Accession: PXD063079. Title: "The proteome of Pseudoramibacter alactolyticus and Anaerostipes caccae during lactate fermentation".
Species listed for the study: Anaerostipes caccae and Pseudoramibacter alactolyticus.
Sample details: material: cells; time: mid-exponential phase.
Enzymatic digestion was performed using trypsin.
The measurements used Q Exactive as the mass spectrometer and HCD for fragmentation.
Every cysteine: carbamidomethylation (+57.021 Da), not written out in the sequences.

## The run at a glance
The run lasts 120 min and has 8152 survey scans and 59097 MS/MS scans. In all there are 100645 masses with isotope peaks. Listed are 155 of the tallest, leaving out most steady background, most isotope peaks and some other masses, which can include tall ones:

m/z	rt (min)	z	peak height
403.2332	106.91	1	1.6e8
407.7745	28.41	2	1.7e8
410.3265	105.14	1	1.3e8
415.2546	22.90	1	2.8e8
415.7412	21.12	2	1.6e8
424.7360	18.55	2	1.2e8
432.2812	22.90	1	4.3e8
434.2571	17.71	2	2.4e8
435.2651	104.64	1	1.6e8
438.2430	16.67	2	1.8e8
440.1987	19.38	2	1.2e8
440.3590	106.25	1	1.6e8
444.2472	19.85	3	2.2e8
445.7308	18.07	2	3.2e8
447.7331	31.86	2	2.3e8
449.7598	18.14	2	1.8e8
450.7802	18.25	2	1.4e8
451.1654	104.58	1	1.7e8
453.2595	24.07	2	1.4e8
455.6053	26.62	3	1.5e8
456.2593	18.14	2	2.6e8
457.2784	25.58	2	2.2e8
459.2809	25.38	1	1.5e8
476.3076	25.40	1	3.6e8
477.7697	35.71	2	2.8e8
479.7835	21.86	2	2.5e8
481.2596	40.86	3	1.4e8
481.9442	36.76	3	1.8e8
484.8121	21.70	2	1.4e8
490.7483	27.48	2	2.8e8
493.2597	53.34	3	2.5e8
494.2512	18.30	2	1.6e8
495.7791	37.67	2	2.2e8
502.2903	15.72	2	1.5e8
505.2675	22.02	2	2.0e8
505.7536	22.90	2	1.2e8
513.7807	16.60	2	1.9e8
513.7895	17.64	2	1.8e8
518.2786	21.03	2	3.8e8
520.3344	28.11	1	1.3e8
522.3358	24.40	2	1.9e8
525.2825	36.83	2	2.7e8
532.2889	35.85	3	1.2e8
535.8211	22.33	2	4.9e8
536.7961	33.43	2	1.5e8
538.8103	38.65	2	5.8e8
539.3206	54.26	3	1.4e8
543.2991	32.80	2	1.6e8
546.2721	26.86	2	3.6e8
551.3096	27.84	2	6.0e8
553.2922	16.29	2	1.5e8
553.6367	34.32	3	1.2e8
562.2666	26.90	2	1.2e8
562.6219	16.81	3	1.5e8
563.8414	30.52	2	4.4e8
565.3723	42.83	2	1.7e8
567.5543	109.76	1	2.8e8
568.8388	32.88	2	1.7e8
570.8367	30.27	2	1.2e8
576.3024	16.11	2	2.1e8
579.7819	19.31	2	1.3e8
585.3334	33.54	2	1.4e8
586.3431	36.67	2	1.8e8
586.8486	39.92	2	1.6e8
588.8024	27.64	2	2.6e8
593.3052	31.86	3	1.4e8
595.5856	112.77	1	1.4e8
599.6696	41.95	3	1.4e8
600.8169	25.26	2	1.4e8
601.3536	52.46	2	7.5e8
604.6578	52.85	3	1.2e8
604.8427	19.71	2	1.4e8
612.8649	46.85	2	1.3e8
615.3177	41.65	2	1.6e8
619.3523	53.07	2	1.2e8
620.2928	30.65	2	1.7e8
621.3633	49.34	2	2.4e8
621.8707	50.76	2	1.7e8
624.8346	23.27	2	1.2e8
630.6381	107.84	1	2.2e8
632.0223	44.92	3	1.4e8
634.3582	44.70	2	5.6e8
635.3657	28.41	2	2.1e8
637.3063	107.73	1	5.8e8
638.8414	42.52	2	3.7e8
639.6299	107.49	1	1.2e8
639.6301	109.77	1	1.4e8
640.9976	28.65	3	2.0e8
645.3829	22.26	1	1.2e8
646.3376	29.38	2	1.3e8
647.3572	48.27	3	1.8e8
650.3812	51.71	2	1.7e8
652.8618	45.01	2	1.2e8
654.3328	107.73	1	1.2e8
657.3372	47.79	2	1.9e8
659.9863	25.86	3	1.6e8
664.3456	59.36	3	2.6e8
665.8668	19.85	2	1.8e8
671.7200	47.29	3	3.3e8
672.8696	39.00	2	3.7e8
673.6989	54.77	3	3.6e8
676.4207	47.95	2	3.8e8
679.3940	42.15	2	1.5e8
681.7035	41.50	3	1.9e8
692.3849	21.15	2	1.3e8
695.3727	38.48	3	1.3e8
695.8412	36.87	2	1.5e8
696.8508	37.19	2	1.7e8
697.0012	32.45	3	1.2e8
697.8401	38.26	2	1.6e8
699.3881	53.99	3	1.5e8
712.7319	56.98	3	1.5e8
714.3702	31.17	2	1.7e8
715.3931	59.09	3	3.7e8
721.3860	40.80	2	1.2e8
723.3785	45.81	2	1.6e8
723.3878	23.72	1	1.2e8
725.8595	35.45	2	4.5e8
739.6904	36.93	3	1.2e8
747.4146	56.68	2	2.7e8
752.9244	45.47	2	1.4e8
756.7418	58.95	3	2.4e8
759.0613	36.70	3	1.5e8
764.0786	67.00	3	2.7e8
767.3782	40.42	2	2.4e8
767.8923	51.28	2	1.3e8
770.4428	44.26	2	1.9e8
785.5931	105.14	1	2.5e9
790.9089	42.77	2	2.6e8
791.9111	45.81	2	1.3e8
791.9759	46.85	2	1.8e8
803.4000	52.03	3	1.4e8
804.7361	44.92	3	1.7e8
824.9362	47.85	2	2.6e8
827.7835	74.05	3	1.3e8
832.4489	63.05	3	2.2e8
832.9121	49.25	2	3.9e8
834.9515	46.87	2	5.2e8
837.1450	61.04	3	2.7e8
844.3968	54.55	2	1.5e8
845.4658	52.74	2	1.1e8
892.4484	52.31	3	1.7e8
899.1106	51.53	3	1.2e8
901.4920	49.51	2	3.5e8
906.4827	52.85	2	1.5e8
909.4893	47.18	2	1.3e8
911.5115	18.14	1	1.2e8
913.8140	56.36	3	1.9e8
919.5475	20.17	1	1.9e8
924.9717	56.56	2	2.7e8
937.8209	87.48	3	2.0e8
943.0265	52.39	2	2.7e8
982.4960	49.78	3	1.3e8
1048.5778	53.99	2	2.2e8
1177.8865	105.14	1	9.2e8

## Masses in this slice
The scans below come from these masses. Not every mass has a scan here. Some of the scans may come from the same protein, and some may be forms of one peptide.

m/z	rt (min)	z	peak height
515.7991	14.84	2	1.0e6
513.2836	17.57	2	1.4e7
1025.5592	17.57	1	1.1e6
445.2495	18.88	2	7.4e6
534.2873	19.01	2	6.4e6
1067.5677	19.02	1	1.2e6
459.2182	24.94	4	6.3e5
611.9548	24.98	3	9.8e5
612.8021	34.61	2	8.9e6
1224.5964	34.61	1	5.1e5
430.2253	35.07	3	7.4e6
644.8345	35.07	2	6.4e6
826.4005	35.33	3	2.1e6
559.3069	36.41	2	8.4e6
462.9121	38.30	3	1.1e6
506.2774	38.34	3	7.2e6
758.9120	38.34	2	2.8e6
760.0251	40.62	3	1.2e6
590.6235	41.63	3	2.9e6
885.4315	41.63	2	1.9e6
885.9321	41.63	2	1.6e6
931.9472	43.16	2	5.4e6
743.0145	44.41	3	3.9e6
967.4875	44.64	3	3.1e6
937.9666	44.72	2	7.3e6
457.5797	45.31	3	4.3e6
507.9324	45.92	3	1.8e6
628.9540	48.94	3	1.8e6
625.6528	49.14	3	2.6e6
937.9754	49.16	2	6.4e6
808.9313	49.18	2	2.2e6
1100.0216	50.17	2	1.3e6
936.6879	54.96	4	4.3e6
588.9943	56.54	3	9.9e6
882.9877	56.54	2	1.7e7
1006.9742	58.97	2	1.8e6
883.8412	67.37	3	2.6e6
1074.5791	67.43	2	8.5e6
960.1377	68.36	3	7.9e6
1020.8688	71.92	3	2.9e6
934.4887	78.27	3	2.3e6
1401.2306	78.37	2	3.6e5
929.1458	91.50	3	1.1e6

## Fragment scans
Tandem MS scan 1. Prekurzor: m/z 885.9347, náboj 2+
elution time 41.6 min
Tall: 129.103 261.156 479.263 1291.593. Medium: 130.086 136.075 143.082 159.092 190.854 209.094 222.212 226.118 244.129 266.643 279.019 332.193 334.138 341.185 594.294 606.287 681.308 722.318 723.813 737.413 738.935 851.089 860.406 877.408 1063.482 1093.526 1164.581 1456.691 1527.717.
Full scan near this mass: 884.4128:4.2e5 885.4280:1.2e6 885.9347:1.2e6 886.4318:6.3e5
Sequence: KNAYEAAEWIDFANK picked at isotope +1
Estimated confidence: 99%
Peaks accounted for: 129.103 y1-H2O, 130.086 y1-NH3, 136.075 Y immonium, 143.082 int. AA, 159.092 W immonium, 226.118 b2-NH3, 244.129 y2-NH3, 261.156 y2, 332.193 y3, 334.138 int. DFA, 479.263 y4, 594.294 y5, 606.287 b5, 877.408 b8, 1063.482 b9, 1093.526 y9, 1164.581 y10, 1291.593 b11, 1456.691 y12, 1527.717 y13

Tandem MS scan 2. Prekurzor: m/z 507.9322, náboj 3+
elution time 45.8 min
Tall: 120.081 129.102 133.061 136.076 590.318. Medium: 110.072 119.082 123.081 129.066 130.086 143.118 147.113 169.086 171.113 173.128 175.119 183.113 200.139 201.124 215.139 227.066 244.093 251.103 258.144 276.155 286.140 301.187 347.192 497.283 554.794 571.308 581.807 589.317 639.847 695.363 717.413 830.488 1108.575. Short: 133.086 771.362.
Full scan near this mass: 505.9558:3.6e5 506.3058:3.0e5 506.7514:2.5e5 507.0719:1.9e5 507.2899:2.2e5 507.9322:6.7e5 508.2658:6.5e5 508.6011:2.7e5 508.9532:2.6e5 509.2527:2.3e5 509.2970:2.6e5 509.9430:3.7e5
Sequence: DQVADYLKEIAEK
Estimated confidence: 99%
Peaks accounted for: 129.102 y1-H2O, 130.086 y1-NH3, 136.076 Y immonium, 143.118 int. VA-CO, 147.113 y1, 171.113 int. VA, 227.066 b2-NH3, 244.093 b2, 258.144 y2-H2O, 276.155 y2, 286.140 int. VAD, 347.192 y3, 497.283 y8^2, 554.794 y9^2, 571.308 y5-H2O, 581.807 y10-NH3^2, 589.317 y5, 590.318 y10^2, 639.847 y11^2, 695.363 y12-NH3^2, 717.413 y6, 830.488 y7, 1108.575 y9

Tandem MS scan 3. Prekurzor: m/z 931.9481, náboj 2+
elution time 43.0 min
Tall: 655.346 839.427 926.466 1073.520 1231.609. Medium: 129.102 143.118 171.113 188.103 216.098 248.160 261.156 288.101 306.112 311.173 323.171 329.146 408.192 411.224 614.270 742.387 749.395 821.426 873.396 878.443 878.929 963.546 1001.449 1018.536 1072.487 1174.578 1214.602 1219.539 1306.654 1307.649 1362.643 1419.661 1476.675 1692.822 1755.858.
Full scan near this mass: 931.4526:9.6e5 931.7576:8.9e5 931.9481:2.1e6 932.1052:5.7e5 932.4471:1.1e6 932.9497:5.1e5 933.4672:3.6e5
Sequence: GLNTGGMGTFSPSPFYTK picked at isotope +1
Estimated confidence: 98%
Peaks accounted for: 129.102 y1-H2O, 143.118 a2, 171.113 b2, 188.103 int. NT-CO, 216.098 int. NT, 248.160 y2, 408.192 int. PFY, 411.224 y3, 614.270 b7-NH3, 655.346 y5, 742.387 y6, 821.426 y7-H2O, 839.427 y7, 926.466 y8, 1073.520 y9, 1174.578 y10, 1231.609 y11, 1362.643 y12, 1419.661 y13, 1476.675 y14

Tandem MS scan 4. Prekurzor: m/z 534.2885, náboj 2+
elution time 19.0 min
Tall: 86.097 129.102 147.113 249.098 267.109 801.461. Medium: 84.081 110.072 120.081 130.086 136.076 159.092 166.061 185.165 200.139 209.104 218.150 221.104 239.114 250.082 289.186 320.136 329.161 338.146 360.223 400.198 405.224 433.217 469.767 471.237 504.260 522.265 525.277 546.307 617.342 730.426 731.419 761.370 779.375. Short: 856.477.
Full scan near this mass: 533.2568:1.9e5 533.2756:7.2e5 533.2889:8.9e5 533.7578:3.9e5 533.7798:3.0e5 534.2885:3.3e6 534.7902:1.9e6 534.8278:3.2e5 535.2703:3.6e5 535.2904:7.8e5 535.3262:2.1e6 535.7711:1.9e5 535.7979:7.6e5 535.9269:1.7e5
Sequence: EHAIAWAAAK
Estimated confidence: 99%
Peaks accounted for: 84.081 K-NH3 immonium, 86.097 L/I immonium, 110.072 H immonium, 129.102 y1-H2O, 130.086 y1-NH3, 147.113 y1, 159.092 W immonium, 200.139 y2-H2O, 209.104 int. HA, 218.150 y2, 239.114 a2, 249.098 b2-H2O, 267.109 b2, 289.186 y3, 320.136 b3-H2O, 329.161 int. AWA, 338.146 b3, 360.223 y4, 400.198 int. AWAA, 433.217 b4-H2O, 469.767 y9^2, 504.260 b5-H2O, 522.265 b5, 525.277 parent-H2O^2, 546.307 y5, 617.342 y6, 730.426 y7, 761.370 b7-H2O, 779.375 b7, 801.461 y8

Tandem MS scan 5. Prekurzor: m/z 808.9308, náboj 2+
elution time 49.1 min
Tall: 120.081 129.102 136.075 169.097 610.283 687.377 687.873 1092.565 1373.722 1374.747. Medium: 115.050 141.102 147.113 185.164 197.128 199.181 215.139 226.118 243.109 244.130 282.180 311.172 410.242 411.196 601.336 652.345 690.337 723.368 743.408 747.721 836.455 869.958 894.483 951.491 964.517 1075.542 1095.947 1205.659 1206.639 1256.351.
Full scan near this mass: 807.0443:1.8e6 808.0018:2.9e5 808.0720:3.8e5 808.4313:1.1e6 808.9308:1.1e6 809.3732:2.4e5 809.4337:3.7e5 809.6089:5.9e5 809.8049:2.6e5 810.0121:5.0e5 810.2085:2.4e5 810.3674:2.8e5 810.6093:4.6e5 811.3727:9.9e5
Sequence: GGQPALQQLINAYDK picked at isotope +1
Estimated confidence: 99%
Peaks accounted for: 115.050 b2, 129.102 y1-H2O, 136.075 Y immonium, 147.113 y1, 243.109 b3, 244.130 y2-H2O, 282.180 int. PAL, 410.242 int. QPAL, 411.196 b5, 610.283 y5, 652.345 b7, 687.377 y12^2, 687.873 y12^2 M+1, 723.368 y6, 836.455 y7, 964.517 y8, 1075.542 y9-NH3, 1092.565 y9, 1205.659 y10, 1373.722 y12

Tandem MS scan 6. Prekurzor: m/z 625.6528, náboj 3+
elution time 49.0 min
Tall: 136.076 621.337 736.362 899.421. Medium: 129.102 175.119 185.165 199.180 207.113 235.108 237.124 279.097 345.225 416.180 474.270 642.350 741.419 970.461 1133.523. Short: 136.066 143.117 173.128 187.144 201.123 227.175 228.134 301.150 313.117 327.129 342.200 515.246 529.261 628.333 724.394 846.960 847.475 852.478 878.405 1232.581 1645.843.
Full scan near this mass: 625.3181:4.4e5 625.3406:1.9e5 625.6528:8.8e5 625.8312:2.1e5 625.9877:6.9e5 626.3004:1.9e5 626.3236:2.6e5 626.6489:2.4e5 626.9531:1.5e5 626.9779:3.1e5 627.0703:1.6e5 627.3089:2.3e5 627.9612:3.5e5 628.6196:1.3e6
Sequence: LIDTQAVYAYDFEGIR picked at isotope +1
Estimated confidence: 99%
Peaks accounted for: 136.076 Y immonium, 175.119 y1, 199.180 a2, 207.113 int. YA-CO, 227.175 b2, 235.108 int. YA, 279.097 int. YD, 301.150 int. TQA, 342.200 b3, 345.225 y3, 416.180 int. DTQA, 474.270 y4, 621.337 y5, 642.350 b6, 724.394 b7-NH3, 736.362 y6, 741.419 b7, 899.421 y7, 970.461 y8, 1133.523 y9, 1232.581 y10

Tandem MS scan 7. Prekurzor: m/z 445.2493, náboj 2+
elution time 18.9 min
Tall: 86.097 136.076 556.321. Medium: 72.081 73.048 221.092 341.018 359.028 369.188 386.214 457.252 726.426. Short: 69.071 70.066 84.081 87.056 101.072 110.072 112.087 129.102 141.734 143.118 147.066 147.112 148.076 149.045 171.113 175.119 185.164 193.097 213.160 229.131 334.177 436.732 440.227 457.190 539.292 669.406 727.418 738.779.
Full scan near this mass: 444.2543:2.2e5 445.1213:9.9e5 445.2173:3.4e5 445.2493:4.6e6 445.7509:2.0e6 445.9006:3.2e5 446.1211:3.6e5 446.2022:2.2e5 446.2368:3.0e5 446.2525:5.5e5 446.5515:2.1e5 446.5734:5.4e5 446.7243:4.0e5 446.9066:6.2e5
Sequence: YGIVAPNR
Estimated confidence: 99%
Peaks accounted for: 70.066 P immonium, 72.081 V immonium, 86.097 L/I immonium, 87.056 N immonium, 112.087 R-NH3 immonium, 136.076 Y immonium, 143.118 int. GI-CO, 171.113 int. GI, 175.119 y1, 185.164 int. IV-CO, 193.097 a2, 213.160 int. IV, 221.092 b2, 229.131 y4^2, 334.177 b3, 369.188 y3-NH3, 386.214 y3, 436.732 parent-NH3^2, 440.227 y4-NH3, 457.252 y4, 539.292 y5-NH3, 556.321 y5, 669.406 y6, 726.426 y7

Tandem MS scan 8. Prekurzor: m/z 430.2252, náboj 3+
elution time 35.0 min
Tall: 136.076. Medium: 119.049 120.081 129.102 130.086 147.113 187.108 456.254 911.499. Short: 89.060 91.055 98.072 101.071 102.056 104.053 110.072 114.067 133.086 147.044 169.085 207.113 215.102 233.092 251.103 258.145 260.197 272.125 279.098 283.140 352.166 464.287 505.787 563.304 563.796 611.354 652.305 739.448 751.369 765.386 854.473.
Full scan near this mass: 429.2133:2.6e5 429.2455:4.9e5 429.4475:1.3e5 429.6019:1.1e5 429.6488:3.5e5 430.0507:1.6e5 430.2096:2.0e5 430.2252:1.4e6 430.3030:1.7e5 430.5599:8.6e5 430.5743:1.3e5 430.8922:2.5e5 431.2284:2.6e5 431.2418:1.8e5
Sequence: YDVGDKFGFIK
Estimated confidence: 99%
Peaks accounted for: 120.081 F immonium, 129.102 y1-H2O, 130.086 y1-NH3, 136.076 Y immonium, 147.113 y1, 187.108 int. DV-CO, 215.102 int. DV, 251.103 a2, 260.197 y2, 272.125 int. DVG, 279.098 b2, 352.166 int. FGF, 456.254 y8^2, 464.287 y4, 505.787 y9^2, 563.304 y10^2, 611.354 y5, 739.448 y6, 854.473 y7, 911.499 y8

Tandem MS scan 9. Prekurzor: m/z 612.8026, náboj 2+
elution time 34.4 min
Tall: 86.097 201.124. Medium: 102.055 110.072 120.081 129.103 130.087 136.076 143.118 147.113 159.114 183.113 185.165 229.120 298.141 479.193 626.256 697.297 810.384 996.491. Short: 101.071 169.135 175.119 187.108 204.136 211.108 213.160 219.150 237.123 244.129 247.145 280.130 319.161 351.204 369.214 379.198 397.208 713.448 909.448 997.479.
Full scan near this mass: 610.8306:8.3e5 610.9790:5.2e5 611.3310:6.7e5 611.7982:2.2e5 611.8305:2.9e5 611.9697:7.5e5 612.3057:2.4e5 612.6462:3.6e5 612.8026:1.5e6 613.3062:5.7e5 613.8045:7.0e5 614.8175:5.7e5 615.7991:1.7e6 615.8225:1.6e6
Sequence: EVSVLAFCDGK
Estimated confidence: 99%
Peaks accounted for: 86.097 L/I immonium, 102.055 a1, 120.081 F immonium, 129.103 y1-H2O, 130.087 y1-NH3, 147.113 y1, 185.165 int. VL-CO, 187.108 y2-NH3, 201.124 a2, 204.136 y2, 211.108 b2-H2O, 213.160 int. VL, 229.120 b2, 298.141 b3-H2O, 319.161 y3, 397.208 b4-H2O, 479.193 y4, 626.256 y5, 697.297 y6, 810.384 y7, 909.448 y8, 996.491 y9

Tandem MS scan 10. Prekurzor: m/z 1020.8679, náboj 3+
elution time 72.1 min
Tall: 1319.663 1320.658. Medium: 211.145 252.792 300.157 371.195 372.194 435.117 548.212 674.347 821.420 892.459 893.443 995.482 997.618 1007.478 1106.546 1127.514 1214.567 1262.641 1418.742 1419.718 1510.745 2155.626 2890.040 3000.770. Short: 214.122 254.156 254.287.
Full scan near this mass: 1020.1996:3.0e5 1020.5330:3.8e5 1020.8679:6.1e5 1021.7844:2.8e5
Sequence: EKQIGLTIIGM[+15.9949]DDPLVGGVVDAFEAEGLR picked at isotope +2
Estimated confidence: 80%
Next best: EKQIGLTIIGMDDP[+15.9949]LVGGVVDAFEAEGLR picked at isotope +2 (confidence 10%)
These differ only in where the modification sits.
Fragments explained for the first candidate: 211.145 int. PL, 300.157 int. EGL, 371.195 int. GVVD, 435.117 int. GM[+15.9949]DD, 674.347 y6, 821.420 y7, 892.459 y8, 1007.478 y9, 1106.546 y10, 1262.641 y12, 1319.663 y13, 1320.658 y13 M+1, 1418.742 y14, 1510.745 b14-NH3

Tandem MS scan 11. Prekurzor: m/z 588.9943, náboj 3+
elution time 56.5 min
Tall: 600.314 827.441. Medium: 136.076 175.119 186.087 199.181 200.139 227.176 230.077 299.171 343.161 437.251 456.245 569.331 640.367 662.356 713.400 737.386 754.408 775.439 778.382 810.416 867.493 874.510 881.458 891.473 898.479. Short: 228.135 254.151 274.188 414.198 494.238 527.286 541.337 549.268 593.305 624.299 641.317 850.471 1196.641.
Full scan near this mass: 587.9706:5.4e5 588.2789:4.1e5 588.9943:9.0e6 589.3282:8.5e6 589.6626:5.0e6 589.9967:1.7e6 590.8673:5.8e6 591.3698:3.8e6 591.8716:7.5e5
Sequence: LINDIANLANIYYVR
Estimated confidence: 99%
Peaks accounted for: 136.076 Y immonium, 175.119 y1, 186.087 int. AN, 199.181 a2, 200.139 int. IN-CO, 227.176 b2, 228.135 int. IN, 230.077 int. ND, 274.188 y2, 299.171 int. IAN, 343.161 int. IND, 414.198 int. NDIA, 437.251 y3, 456.245 b4, 541.337 a5, 569.331 b5, 600.314 y4, 640.367 b6, 713.400 y5, 737.386 b7-NH3, 754.408 b7, 810.416 y6-NH3, 827.441 y6, 850.471 b8-NH3, 867.493 b8, 881.458 y7-NH3, 898.479 y7, 1196.641 y10

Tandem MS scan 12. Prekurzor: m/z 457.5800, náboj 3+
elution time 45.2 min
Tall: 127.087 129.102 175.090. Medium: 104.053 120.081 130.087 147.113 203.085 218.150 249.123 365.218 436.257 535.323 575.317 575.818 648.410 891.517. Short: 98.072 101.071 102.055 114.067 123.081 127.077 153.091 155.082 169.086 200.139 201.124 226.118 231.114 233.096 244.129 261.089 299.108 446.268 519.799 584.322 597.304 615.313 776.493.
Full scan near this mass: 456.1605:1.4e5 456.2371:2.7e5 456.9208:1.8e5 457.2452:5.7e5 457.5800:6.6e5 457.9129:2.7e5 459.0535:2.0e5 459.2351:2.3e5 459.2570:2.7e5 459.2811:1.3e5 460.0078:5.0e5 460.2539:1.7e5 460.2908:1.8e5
Sequence: AMEFDKLVAFAK picked at isotope +1
Estimated confidence: 99%
Peaks accounted for: 102.055 E immonium, 104.053 M immonium, 120.081 F immonium, 129.102 y1-H2O, 130.087 y1-NH3, 147.113 y1, 175.090 a2, 200.139 y2-H2O, 201.124 y2-NH3, 203.085 b2, 218.150 y2, 233.096 int. ME-CO, 244.129 int. DK, 261.089 int. ME, 365.218 y3, 436.257 y4, 446.268 y8^2, 519.799 y9^2, 535.323 y5, 575.317 y10-H2O^2, 575.818 y10-NH3^2, 584.322 y10^2, 648.410 y6, 776.493 y7, 891.517 y8

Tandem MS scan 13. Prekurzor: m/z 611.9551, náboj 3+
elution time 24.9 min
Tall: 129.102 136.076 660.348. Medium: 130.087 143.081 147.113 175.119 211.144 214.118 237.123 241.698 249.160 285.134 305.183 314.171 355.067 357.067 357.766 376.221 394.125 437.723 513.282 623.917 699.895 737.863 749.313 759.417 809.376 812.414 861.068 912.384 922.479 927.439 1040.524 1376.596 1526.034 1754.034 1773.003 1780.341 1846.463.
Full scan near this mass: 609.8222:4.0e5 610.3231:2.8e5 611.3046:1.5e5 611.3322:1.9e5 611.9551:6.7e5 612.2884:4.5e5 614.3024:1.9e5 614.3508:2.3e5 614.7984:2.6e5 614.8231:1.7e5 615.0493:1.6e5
Sequence: FKDQDDYYVFHAGTK
Estimated confidence: 99%
Peaks accounted for: 129.102 y1-H2O, 130.087 y1-NH3, 136.076 Y immonium, 147.113 y1, 305.183 y3, 376.221 y4, 394.125 int. DDY, 513.282 y5, 660.348 y6, 749.313 b6, 759.417 y7, 912.384 b7, 922.479 y8

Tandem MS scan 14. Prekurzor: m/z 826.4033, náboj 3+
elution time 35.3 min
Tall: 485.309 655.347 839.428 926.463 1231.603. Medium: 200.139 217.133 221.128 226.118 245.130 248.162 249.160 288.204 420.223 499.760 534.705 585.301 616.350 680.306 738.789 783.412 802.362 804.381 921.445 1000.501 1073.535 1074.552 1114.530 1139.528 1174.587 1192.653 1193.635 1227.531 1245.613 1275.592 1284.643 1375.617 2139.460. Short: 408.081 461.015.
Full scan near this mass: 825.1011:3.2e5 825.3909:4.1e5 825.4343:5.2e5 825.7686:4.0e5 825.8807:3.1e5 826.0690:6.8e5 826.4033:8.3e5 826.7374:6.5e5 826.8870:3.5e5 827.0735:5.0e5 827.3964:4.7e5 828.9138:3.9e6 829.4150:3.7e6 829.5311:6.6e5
Sequence: AKDGDKGLNTGGMGTFSPSPFYTK picked at isotope +1
Estimated confidence: 90%
Peaks accounted for: 200.139 b2, 217.133 int. PF-CO, 245.130 int. PF, 248.162 y2, 420.223 y7^2, 655.347 y5, 839.428 y7, 926.463 y8, 1000.501 b10, 1073.535 y9, 1114.530 b12, 1174.587 y10, 1231.603 y11, 1245.613 b13

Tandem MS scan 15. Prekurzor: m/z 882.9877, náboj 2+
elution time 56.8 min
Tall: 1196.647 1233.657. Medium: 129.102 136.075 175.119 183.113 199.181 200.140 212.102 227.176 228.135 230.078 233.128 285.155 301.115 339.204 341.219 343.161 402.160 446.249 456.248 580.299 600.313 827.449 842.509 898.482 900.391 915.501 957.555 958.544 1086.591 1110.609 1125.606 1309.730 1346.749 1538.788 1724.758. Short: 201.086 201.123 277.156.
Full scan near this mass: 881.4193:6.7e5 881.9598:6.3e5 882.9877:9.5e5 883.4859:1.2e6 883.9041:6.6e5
Same neutral mass as scan 11, in a different charge state and at about the same time. The peaks in common include that scan's b2, b4, y1, y4, y6, y7 and y10.
Sequence: LINDIANLANIYYVR
Estimated confidence: 99%
Peaks accounted for: 136.075 Y immonium, 175.119 y1, 199.181 a2, 200.140 int. IN-CO, 227.176 b2, 228.135 int. IN, 230.078 int. ND, 277.156 int. IY, 341.219 b3, 343.161 int. IND, 456.248 b4, 600.313 y4, 827.449 y6, 898.482 y7, 1125.606 y9, 1196.647 y10, 1309.730 y11, 1538.788 y13

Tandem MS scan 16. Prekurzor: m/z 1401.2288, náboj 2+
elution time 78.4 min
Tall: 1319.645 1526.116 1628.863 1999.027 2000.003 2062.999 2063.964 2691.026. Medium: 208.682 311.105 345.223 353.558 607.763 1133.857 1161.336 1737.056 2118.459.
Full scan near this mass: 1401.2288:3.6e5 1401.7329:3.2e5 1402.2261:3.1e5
Sequence: QIGLTIIGM[+15.9949]DDPLVGGVVDAFEAEGLR
Estimated confidence: 60%
Next best: none of these (confidence 40%)
Peaks accounted for: 345.223 y3, 1319.645 y13, 1628.863 y16, 2062.999 y20

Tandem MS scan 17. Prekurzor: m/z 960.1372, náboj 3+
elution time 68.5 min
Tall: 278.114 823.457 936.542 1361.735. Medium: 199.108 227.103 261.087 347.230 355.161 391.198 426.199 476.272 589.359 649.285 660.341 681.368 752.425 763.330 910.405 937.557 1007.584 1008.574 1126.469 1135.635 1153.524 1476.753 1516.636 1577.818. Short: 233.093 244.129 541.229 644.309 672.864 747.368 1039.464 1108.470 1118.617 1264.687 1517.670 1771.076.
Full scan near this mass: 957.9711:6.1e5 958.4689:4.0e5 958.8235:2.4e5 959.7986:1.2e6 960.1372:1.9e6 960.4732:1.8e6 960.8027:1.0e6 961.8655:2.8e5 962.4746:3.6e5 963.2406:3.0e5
Sequence: YNIPTASYENFTDPEQALAYLETVK picked at isotope +1
Estimated confidence: 99%
Peaks accounted for: 199.108 int. PT, 227.103 int. PE, 261.087 b2-NH3, 278.114 b2, 347.230 y3, 355.161 int. PEQ, 391.198 b3, 426.199 int. PEQA, 476.272 y4, 589.359 y5, 649.285 int. PTASYE, 660.341 b6, 672.864 y12-NH3^2, 681.368 y12^2, 747.368 b7, 752.425 y6, 823.457 y7, 936.542 y8, 1007.584 y9, 1039.464 b9, 1118.617 y10-NH3, 1135.635 y10, 1153.524 b10, 1264.687 y11, 1361.735 y12, 1476.753 y13, 1516.636 b13, 1577.818 y14

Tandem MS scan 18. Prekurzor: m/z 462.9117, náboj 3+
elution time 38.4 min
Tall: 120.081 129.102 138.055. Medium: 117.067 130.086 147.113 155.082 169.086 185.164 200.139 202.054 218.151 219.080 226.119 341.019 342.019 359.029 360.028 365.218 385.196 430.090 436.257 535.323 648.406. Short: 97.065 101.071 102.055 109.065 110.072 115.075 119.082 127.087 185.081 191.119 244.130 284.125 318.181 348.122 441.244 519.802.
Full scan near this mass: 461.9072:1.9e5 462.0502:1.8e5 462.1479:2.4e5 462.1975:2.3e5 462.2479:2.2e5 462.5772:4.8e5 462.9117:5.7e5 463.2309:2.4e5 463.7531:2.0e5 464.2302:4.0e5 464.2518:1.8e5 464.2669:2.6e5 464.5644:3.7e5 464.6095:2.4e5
Sequence: AM[+15.9949]EFDKLVAFAK picked at isotope +1
Estimated confidence: 99%
Peaks accounted for: 102.055 E immonium, 120.081 F immonium, 129.102 y1-H2O, 130.086 y1-NH3, 147.113 y1, 155.082 b2-CH4SO, 200.139 y2-H2O, 218.151 y2, 219.080 b2, 284.125 b3-CH4SO, 318.181 int. VAF, 348.122 b3, 365.218 y3, 436.257 y4, 441.244 parent-CH4SO^3, 519.802 y9^2, 535.323 y5, 648.406 y6

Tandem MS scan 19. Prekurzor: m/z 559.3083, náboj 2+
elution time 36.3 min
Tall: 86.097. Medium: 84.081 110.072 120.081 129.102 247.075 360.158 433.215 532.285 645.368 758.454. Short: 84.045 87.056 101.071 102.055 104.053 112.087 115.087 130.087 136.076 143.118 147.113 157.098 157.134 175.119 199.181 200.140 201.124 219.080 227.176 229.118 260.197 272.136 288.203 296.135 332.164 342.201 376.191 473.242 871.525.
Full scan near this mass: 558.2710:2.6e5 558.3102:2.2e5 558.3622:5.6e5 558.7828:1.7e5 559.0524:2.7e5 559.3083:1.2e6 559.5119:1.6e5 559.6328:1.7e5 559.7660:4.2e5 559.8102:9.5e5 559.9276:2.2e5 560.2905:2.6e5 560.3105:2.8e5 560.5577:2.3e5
Sequence: MDILIVGSGGR
Estimated confidence: 99%
Peaks accounted for: 86.097 L/I immonium, 104.053 M immonium, 112.087 R-NH3 immonium, 129.102 int. VG-CO, 157.098 int. VG, 175.119 y1, 199.181 int. IL-CO, 201.124 int. DI-CO, 219.080 a2, 227.176 int. IL, 229.118 int. DI, 247.075 b2, 272.136 y3-NH3, 332.164 a3, 342.201 int. DIL, 360.158 b3, 376.191 y4, 433.215 y5, 473.242 b4, 532.285 y6, 645.368 y7, 758.454 y8

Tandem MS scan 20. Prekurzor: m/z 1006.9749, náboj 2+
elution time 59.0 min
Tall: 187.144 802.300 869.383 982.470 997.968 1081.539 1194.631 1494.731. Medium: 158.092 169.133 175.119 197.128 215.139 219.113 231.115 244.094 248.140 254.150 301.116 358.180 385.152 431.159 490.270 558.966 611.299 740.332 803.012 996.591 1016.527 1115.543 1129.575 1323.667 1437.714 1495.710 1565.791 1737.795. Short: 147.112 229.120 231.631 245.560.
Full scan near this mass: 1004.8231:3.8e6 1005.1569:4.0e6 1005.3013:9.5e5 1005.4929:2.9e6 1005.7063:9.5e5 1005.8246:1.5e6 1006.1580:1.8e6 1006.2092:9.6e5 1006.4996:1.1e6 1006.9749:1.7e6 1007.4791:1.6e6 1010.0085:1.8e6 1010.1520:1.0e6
Sequence: QFGDAGNEIVIEEFMTGR
Estimated confidence: 99%
Peaks accounted for: 158.092 y1-NH3, 175.119 y1, 244.094 int. NE, 248.140 a2, 301.116 int. GNE, 431.159 b4-NH3, 611.299 y5, 802.300 b8-NH3, 869.383 y7, 982.470 y8, 997.968 parent-H2O^2, 1081.539 y9, 1194.631 y10, 1323.667 y11, 1437.714 y12, 1494.731 y13

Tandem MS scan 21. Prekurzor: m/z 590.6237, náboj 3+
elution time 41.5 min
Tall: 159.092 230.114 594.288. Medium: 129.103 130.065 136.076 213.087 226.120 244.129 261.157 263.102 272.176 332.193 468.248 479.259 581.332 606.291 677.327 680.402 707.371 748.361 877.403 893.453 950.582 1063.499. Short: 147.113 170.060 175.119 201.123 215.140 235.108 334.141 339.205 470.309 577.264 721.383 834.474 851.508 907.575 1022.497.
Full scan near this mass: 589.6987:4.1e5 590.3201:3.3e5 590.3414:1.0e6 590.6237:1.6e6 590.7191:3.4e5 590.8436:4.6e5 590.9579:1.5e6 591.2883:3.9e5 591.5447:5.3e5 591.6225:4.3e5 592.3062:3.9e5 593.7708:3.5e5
Sequence: KNAYEAAEWIDFANK
Estimated confidence: 99%
Peaks accounted for: 129.103 y1-H2O, 136.076 Y immonium, 147.113 y1, 159.092 W immonium, 226.120 b2-NH3, 235.108 int. AY, 244.129 y2-NH3, 261.157 y2, 263.102 int. DF, 332.193 y3, 334.141 int. DFA, 479.259 y4, 577.264 y5-NH3, 594.288 y5, 606.291 b5, 677.327 b6, 707.371 y6, 748.361 b7, 877.403 b8, 893.453 y7, 1022.497 y8, 1063.499 b9

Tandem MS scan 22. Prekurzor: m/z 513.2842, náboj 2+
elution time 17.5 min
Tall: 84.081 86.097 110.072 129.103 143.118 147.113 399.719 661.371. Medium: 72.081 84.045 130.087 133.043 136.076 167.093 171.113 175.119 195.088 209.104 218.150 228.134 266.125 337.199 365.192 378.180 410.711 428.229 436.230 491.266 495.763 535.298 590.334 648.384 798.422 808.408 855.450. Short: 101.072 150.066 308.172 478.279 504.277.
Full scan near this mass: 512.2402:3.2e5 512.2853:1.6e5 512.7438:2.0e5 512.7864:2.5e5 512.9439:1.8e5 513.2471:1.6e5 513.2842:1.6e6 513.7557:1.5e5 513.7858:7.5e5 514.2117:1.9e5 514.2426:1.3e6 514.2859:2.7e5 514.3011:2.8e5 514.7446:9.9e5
Sequence: GLGHAVLCAK
Estimated confidence: 99%
Peaks accounted for: 72.081 V immonium, 84.081 K-NH3 immonium, 86.097 L/I immonium, 110.072 H immonium, 129.103 y1-H2O, 130.087 y1-NH3, 133.043 C(cam) immonium, 143.118 a2, 147.113 y1, 167.093 int. GH-CO, 171.113 b2, 195.088 int. GH, 209.104 int. HA, 218.150 y2, 228.134 b3, 266.125 int. GHA, 308.172 int. LGH, 337.199 a4, 365.192 b4, 378.180 y3, 399.719 y7^2, 428.229 y8^2, 436.230 b5, 491.266 y4, 504.277 parent-H2O^2, 535.298 b6, 590.334 y5, 648.384 b7, 661.371 y6, 798.422 y7, 808.408 b8, 855.450 y8

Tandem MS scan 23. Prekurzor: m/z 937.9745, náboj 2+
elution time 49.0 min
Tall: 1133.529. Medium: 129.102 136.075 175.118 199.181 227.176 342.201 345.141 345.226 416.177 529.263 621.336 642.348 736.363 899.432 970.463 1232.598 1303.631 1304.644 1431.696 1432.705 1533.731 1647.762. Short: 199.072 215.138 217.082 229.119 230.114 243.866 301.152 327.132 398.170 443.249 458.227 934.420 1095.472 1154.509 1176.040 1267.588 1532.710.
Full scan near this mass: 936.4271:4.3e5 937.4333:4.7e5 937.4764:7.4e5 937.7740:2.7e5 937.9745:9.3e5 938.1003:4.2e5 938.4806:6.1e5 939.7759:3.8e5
Sequence: LIDTQAVYAYDFEGIR picked at isotope +1
Estimated confidence: 99%
Peaks accounted for: 136.075 Y immonium, 175.118 y1, 199.072 int. DT-H2O, 199.181 a2, 217.082 int. DT, 227.176 b2, 229.119 int. ID, 230.114 int. TQ, 301.152 int. TQA, 327.132 int. DTQ-H2O, 342.201 b3, 345.141 int. DTQ, 345.226 y3, 398.170 int. YAY, 416.177 int. DTQA, 443.249 b4, 458.227 int. IDTQ, 621.336 y5, 642.348 b6, 736.363 y6, 899.432 y7, 970.463 y8, 1133.529 y9, 1232.598 y10, 1303.631 y11, 1304.644 y11 M+1, 1431.696 y12, 1432.705 y12 M+1, 1647.762 y14

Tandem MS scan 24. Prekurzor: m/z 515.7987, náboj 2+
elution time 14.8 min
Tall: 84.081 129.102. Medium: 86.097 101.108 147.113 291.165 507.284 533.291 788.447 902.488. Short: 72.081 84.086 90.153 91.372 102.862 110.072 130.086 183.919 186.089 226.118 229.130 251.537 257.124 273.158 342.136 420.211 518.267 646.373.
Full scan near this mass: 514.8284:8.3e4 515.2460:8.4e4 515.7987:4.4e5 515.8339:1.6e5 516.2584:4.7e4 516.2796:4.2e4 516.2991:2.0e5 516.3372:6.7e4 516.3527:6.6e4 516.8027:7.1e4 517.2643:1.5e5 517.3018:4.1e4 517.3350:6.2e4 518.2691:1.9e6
Sequence: KNAAIIEGSK
Estimated confidence: 99%
Peaks accounted for: 84.081 K-NH3 immonium, 86.097 L/I immonium, 101.108 a1, 129.102 y1-H2O, 130.086 y1-NH3, 147.113 y1, 226.118 b2-NH3, 257.124 int. NAA, 273.158 y3-H2O, 291.165 y3, 420.211 y4, 507.284 parent-NH3^2, 533.291 y5, 646.373 y6, 788.447 y8, 902.488 y9

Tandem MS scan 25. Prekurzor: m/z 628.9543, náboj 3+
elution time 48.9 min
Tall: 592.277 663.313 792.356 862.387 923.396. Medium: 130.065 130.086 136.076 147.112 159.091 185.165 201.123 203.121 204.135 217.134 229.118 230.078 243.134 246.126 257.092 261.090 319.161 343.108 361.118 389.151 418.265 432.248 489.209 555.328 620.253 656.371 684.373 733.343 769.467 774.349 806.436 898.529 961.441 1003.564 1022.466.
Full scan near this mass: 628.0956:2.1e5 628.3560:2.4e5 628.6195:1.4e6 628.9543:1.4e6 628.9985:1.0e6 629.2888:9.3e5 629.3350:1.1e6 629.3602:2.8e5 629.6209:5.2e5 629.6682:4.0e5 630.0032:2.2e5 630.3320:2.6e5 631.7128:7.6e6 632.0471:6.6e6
Sequence: MKNDMIEVMEACIDGK picked at isotope +1
Estimated confidence: 99%
Peaks accounted for: 130.086 y1-NH3, 147.112 y1, 201.123 int. EV-CO, 204.135 y2, 229.118 int. EV, 230.078 int. ND, 243.134 int. IE, 261.090 int. ME, 319.161 y3, 361.118 int. NDM, 389.151 int. CID, 432.248 y4, 489.209 b4, 592.277 y5, 620.253 b5, 663.313 y6, 733.343 b6, 774.349 y7-H2O, 792.356 y7, 862.387 b7, 923.396 y8, 961.441 b8, 1022.466 y9

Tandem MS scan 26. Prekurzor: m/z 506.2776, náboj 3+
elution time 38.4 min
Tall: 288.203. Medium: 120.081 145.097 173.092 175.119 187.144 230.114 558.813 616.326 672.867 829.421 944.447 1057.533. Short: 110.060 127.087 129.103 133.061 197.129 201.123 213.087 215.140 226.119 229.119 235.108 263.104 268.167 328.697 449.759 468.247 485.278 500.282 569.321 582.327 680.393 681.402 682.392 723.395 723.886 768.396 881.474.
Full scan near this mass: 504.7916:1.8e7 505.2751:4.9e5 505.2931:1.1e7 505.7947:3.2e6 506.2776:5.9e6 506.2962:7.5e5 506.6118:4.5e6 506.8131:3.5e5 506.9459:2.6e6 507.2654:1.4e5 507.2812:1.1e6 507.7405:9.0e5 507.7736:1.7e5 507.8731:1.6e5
Sequence: ATIDFALERPDLR
Estimated confidence: 99%
Peaks accounted for: 120.081 F immonium, 145.097 a2, 173.092 b2, 175.119 y1, 187.144 int. TI-CO, 197.129 int. TI-H2O, 201.123 int. ID-CO, 213.087 int. PD, 215.140 int. TI, 229.119 int. ID, 235.108 int. DF-CO, 263.104 int. DF, 268.167 b3-H2O, 288.203 y2, 328.697 y5^2, 449.759 y7^2, 485.278 y8^2, 500.282 y4, 558.813 y9^2, 616.326 y10^2, 672.867 y11^2, 723.395 y12^2, 768.396 y6-NH3

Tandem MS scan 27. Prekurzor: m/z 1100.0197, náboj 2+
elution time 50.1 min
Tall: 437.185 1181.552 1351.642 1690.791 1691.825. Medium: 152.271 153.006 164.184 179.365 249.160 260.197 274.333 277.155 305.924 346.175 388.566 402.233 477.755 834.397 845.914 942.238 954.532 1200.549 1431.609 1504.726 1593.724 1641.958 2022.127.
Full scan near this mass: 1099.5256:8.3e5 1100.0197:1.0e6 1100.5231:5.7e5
Sequence: IYCAPGNAGIAEFAECVDIK picked at isotope +1
Estimated confidence: 90%
Peaks accounted for: 249.160 a2, 260.197 y2, 277.155 b2, 437.185 b3, 834.397 y7, 845.914 y16^2, 1181.552 y10, 1200.549 b12-NH3, 1351.642 y12, 1690.791 y16

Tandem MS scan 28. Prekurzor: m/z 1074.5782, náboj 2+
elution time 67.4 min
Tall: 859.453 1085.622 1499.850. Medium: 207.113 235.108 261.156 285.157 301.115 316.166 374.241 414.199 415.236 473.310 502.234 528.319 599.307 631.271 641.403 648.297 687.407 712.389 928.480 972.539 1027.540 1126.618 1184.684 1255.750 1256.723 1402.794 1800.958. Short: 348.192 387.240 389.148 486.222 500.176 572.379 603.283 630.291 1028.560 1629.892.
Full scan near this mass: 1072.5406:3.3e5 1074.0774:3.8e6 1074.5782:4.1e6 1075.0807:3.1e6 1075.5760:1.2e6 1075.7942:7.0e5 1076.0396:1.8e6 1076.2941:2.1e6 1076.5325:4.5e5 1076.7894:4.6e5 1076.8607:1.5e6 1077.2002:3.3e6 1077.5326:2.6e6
Sequence: SFIGNEPFAVLLGDDVVINK picked at isotope +1
Estimated confidence: 99%
Peaks accounted for: 207.113 a2, 235.108 b2, 261.156 y2, 285.157 int. IGN, 301.115 int. GNE, 316.166 int. PFA, 348.192 b3, 374.241 y3, 414.199 int. IGNE, 415.236 int. PFAV, 473.310 y4, 502.234 b5-NH3, 528.319 int. PFAVL, 572.379 y5, 630.291 b6-H2O, 631.271 b6-NH3, 641.403 int. PFAVLL, 648.297 b6, 687.407 y6, 859.453 y8, 972.539 y9, 1085.622 y10, 1184.684 y11, 1402.794 y13, 1499.850 y14

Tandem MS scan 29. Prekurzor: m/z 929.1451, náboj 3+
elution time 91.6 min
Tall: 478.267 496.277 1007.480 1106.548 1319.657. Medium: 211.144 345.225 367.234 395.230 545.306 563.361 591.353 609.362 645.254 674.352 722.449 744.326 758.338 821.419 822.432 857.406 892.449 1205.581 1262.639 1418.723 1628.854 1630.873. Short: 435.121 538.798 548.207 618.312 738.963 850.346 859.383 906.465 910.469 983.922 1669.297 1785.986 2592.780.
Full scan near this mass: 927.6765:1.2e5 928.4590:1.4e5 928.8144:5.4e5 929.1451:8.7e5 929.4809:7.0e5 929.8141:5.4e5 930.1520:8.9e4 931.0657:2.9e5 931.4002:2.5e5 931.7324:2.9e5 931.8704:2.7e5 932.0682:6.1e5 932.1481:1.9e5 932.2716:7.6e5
Sequence: QIGLTIIGMDDPLVGGVVDAFEAEGLR
Estimated confidence: 90%
Peaks accounted for: 211.144 int. PL, 345.225 y3, 367.234 int. PLVG, 395.230 b4-NH3, 496.277 b5-NH3, 545.306 y5, 609.362 b6-NH3, 674.352 y6, 722.449 b7-NH3, 821.419 y7, 892.449 y8, 1007.480 y9, 1106.548 y10, 1262.639 y12, 1319.657 y13, 1418.723 y14, 1628.854 y16

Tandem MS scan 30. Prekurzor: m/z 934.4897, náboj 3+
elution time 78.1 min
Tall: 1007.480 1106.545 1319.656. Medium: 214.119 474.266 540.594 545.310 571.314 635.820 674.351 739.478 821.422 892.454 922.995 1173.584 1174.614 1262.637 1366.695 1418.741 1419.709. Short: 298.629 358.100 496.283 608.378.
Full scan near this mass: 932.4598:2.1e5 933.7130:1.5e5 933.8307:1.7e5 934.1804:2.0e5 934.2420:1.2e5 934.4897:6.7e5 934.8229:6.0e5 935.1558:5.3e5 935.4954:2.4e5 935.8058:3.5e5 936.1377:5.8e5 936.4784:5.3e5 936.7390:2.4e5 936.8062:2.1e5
Against scan 29, this peptide measures about 16.03 Da heavier. The peaks in common include scan 29's y6, y7, y8, y9, y10, y12, y13 and y14.
Sequence: QIGLTIIGM[+15.9949]DDPLVGGVVDAFEAEGLR
Estimated confidence: 90%
Peaks accounted for: 214.119 int. VGG, 474.266 y4, 496.283 b5-NH3, 545.310 y5, 608.378 b6-H2O, 674.351 y6, 739.478 b7, 821.422 y7, 892.454 y8, 1007.480 y9, 1106.545 y10, 1173.584 b11, 1262.637 y12, 1319.656 y13, 1366.695 b13-NH3, 1418.741 y14

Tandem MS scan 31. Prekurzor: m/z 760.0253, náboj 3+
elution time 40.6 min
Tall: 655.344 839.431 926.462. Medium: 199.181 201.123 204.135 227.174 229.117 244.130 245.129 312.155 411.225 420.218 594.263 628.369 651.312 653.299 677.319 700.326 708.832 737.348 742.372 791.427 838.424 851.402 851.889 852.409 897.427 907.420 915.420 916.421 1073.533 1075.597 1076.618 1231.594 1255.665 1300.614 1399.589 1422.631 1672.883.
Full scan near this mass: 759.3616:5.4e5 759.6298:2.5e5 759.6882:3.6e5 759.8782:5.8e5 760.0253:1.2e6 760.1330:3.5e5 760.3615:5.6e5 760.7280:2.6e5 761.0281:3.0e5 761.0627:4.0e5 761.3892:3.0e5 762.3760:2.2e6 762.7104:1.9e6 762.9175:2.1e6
Sequence: DGDKGLNTGGMGTFSPSPFYTK picked at isotope +1
Estimated confidence: 90%
Peaks accounted for: 244.130 int. DK, 245.129 int. PF, 411.225 y3, 420.218 y7^2, 655.344 y5, 700.326 b7, 742.372 y6, 839.431 y7, 915.420 b10, 916.421 b10 M+1, 926.462 y8, 1073.533 y9, 1231.594 y11

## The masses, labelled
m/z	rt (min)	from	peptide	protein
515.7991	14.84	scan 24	KNAAIIEGSK	purD
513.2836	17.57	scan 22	GLGHAVLCAK	galU
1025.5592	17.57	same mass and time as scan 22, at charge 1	GLGHAVLCAK	galU
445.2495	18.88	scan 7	YGIVAPNR	galU
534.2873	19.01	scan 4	EHAIAWAAAK	purD
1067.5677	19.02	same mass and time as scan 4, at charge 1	EHAIAWAAAK	purD
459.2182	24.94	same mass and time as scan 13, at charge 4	FKDQDDYYVFHAGTK	purD
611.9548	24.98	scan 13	FKDQDDYYVFHAGTK	purD
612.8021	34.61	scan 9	EVSVLAFCDGK	purD
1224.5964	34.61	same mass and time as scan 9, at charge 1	EVSVLAFCDGK	purD
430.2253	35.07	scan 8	YDVGDKFGFIK	galU
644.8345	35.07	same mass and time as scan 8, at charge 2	YDVGDKFGFIK	galU
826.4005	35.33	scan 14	AKDGDKGLNTGGMGTFSPSPFYTK picked at isotope +1	purD
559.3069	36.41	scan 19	MDILIVGSGGR	purD
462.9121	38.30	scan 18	AM[+15.9949]EFDKLVAFAK picked at isotope +1	purD
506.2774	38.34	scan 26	ATIDFALERPDLR	galU
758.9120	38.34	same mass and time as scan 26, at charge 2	ATIDFALERPDLR	galU
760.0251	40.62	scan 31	DGDKGLNTGGMGTFSPSPFYTK picked at isotope +1	purD
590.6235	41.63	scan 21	KNAYEAAEWIDFANK	purD
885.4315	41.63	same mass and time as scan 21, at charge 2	KNAYEAAEWIDFANK	purD
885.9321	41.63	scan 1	KNAYEAAEWIDFANK picked at isotope +1	purD
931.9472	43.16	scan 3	GLNTGGMGTFSPSPFYTK picked at isotope +1	purD
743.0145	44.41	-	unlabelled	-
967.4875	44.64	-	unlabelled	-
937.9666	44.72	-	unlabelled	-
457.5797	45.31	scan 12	AMEFDKLVAFAK picked at isotope +1	purD
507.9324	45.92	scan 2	DQVADYLKEIAEK	galU
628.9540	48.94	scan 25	MKNDMIEVMEACIDGK picked at isotope +1	purD
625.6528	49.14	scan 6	LIDTQAVYAYDFEGIR picked at isotope +1	galU
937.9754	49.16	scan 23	LIDTQAVYAYDFEGIR picked at isotope +1	galU
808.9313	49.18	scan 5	GGQPALQQLINAYDK picked at isotope +1	galU
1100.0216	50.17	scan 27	IYCAPGNAGIAEFAECVDIK picked at isotope +1	purD
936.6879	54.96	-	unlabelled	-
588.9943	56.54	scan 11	LINDIANLANIYYVR	galU
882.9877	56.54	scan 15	LINDIANLANIYYVR	galU
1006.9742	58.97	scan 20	QFGDAGNEIVIEEFMTGR	purD
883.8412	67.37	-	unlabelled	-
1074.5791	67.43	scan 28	SFIGNEPFAVLLGDDVVINK picked at isotope +1	galU
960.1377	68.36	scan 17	YNIPTASYENFTDPEQALAYLETVK picked at isotope +1	purD
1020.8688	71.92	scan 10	EKQIGLTIIGM[+15.9949]DDPLVGGVVDAFEAEGLR picked at isotope +2 (site uncertain)	purD
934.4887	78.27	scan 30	QIGLTIIGM[+15.9949]DDPLVGGVVDAFEAEGLR	purD
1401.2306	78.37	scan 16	QIGLTIIGM[+15.9949]DDPLVGGVVDAFEAEGLR (uncertain)	purD, if the peptide is right
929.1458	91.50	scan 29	QIGLTIIGMDDPLVGGVVDAFEAEGLR	purD

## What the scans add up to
- Scans 1, 3, 4, 9, 10, 12, 13, 14, 17, 18, 19, 20, 21, 24, 25, 27, 29, 30 and 31: 16 peptides of Phosphoribosylamine--glycine ligase (purD, B0MGP7, Anaerostipes caccae). These scans cover residues 1-21, 28-88, 94-103, 113-137, 174-202, 216-239, 300-315, 354-368 and 396-410 of its 423 residues. Scan 16 may belong here too.
- Scans 2, 5, 6, 7, 8, 11, 15, 22, 23, 26 and 28: 9 peptides of UTP--glucose-1-phosphate uridylyltransferase (galU, B0M983, Anaerostipes caccae). These scans cover residues 91-105, 111-155, 174-181 and 244-296 of its 298 residues.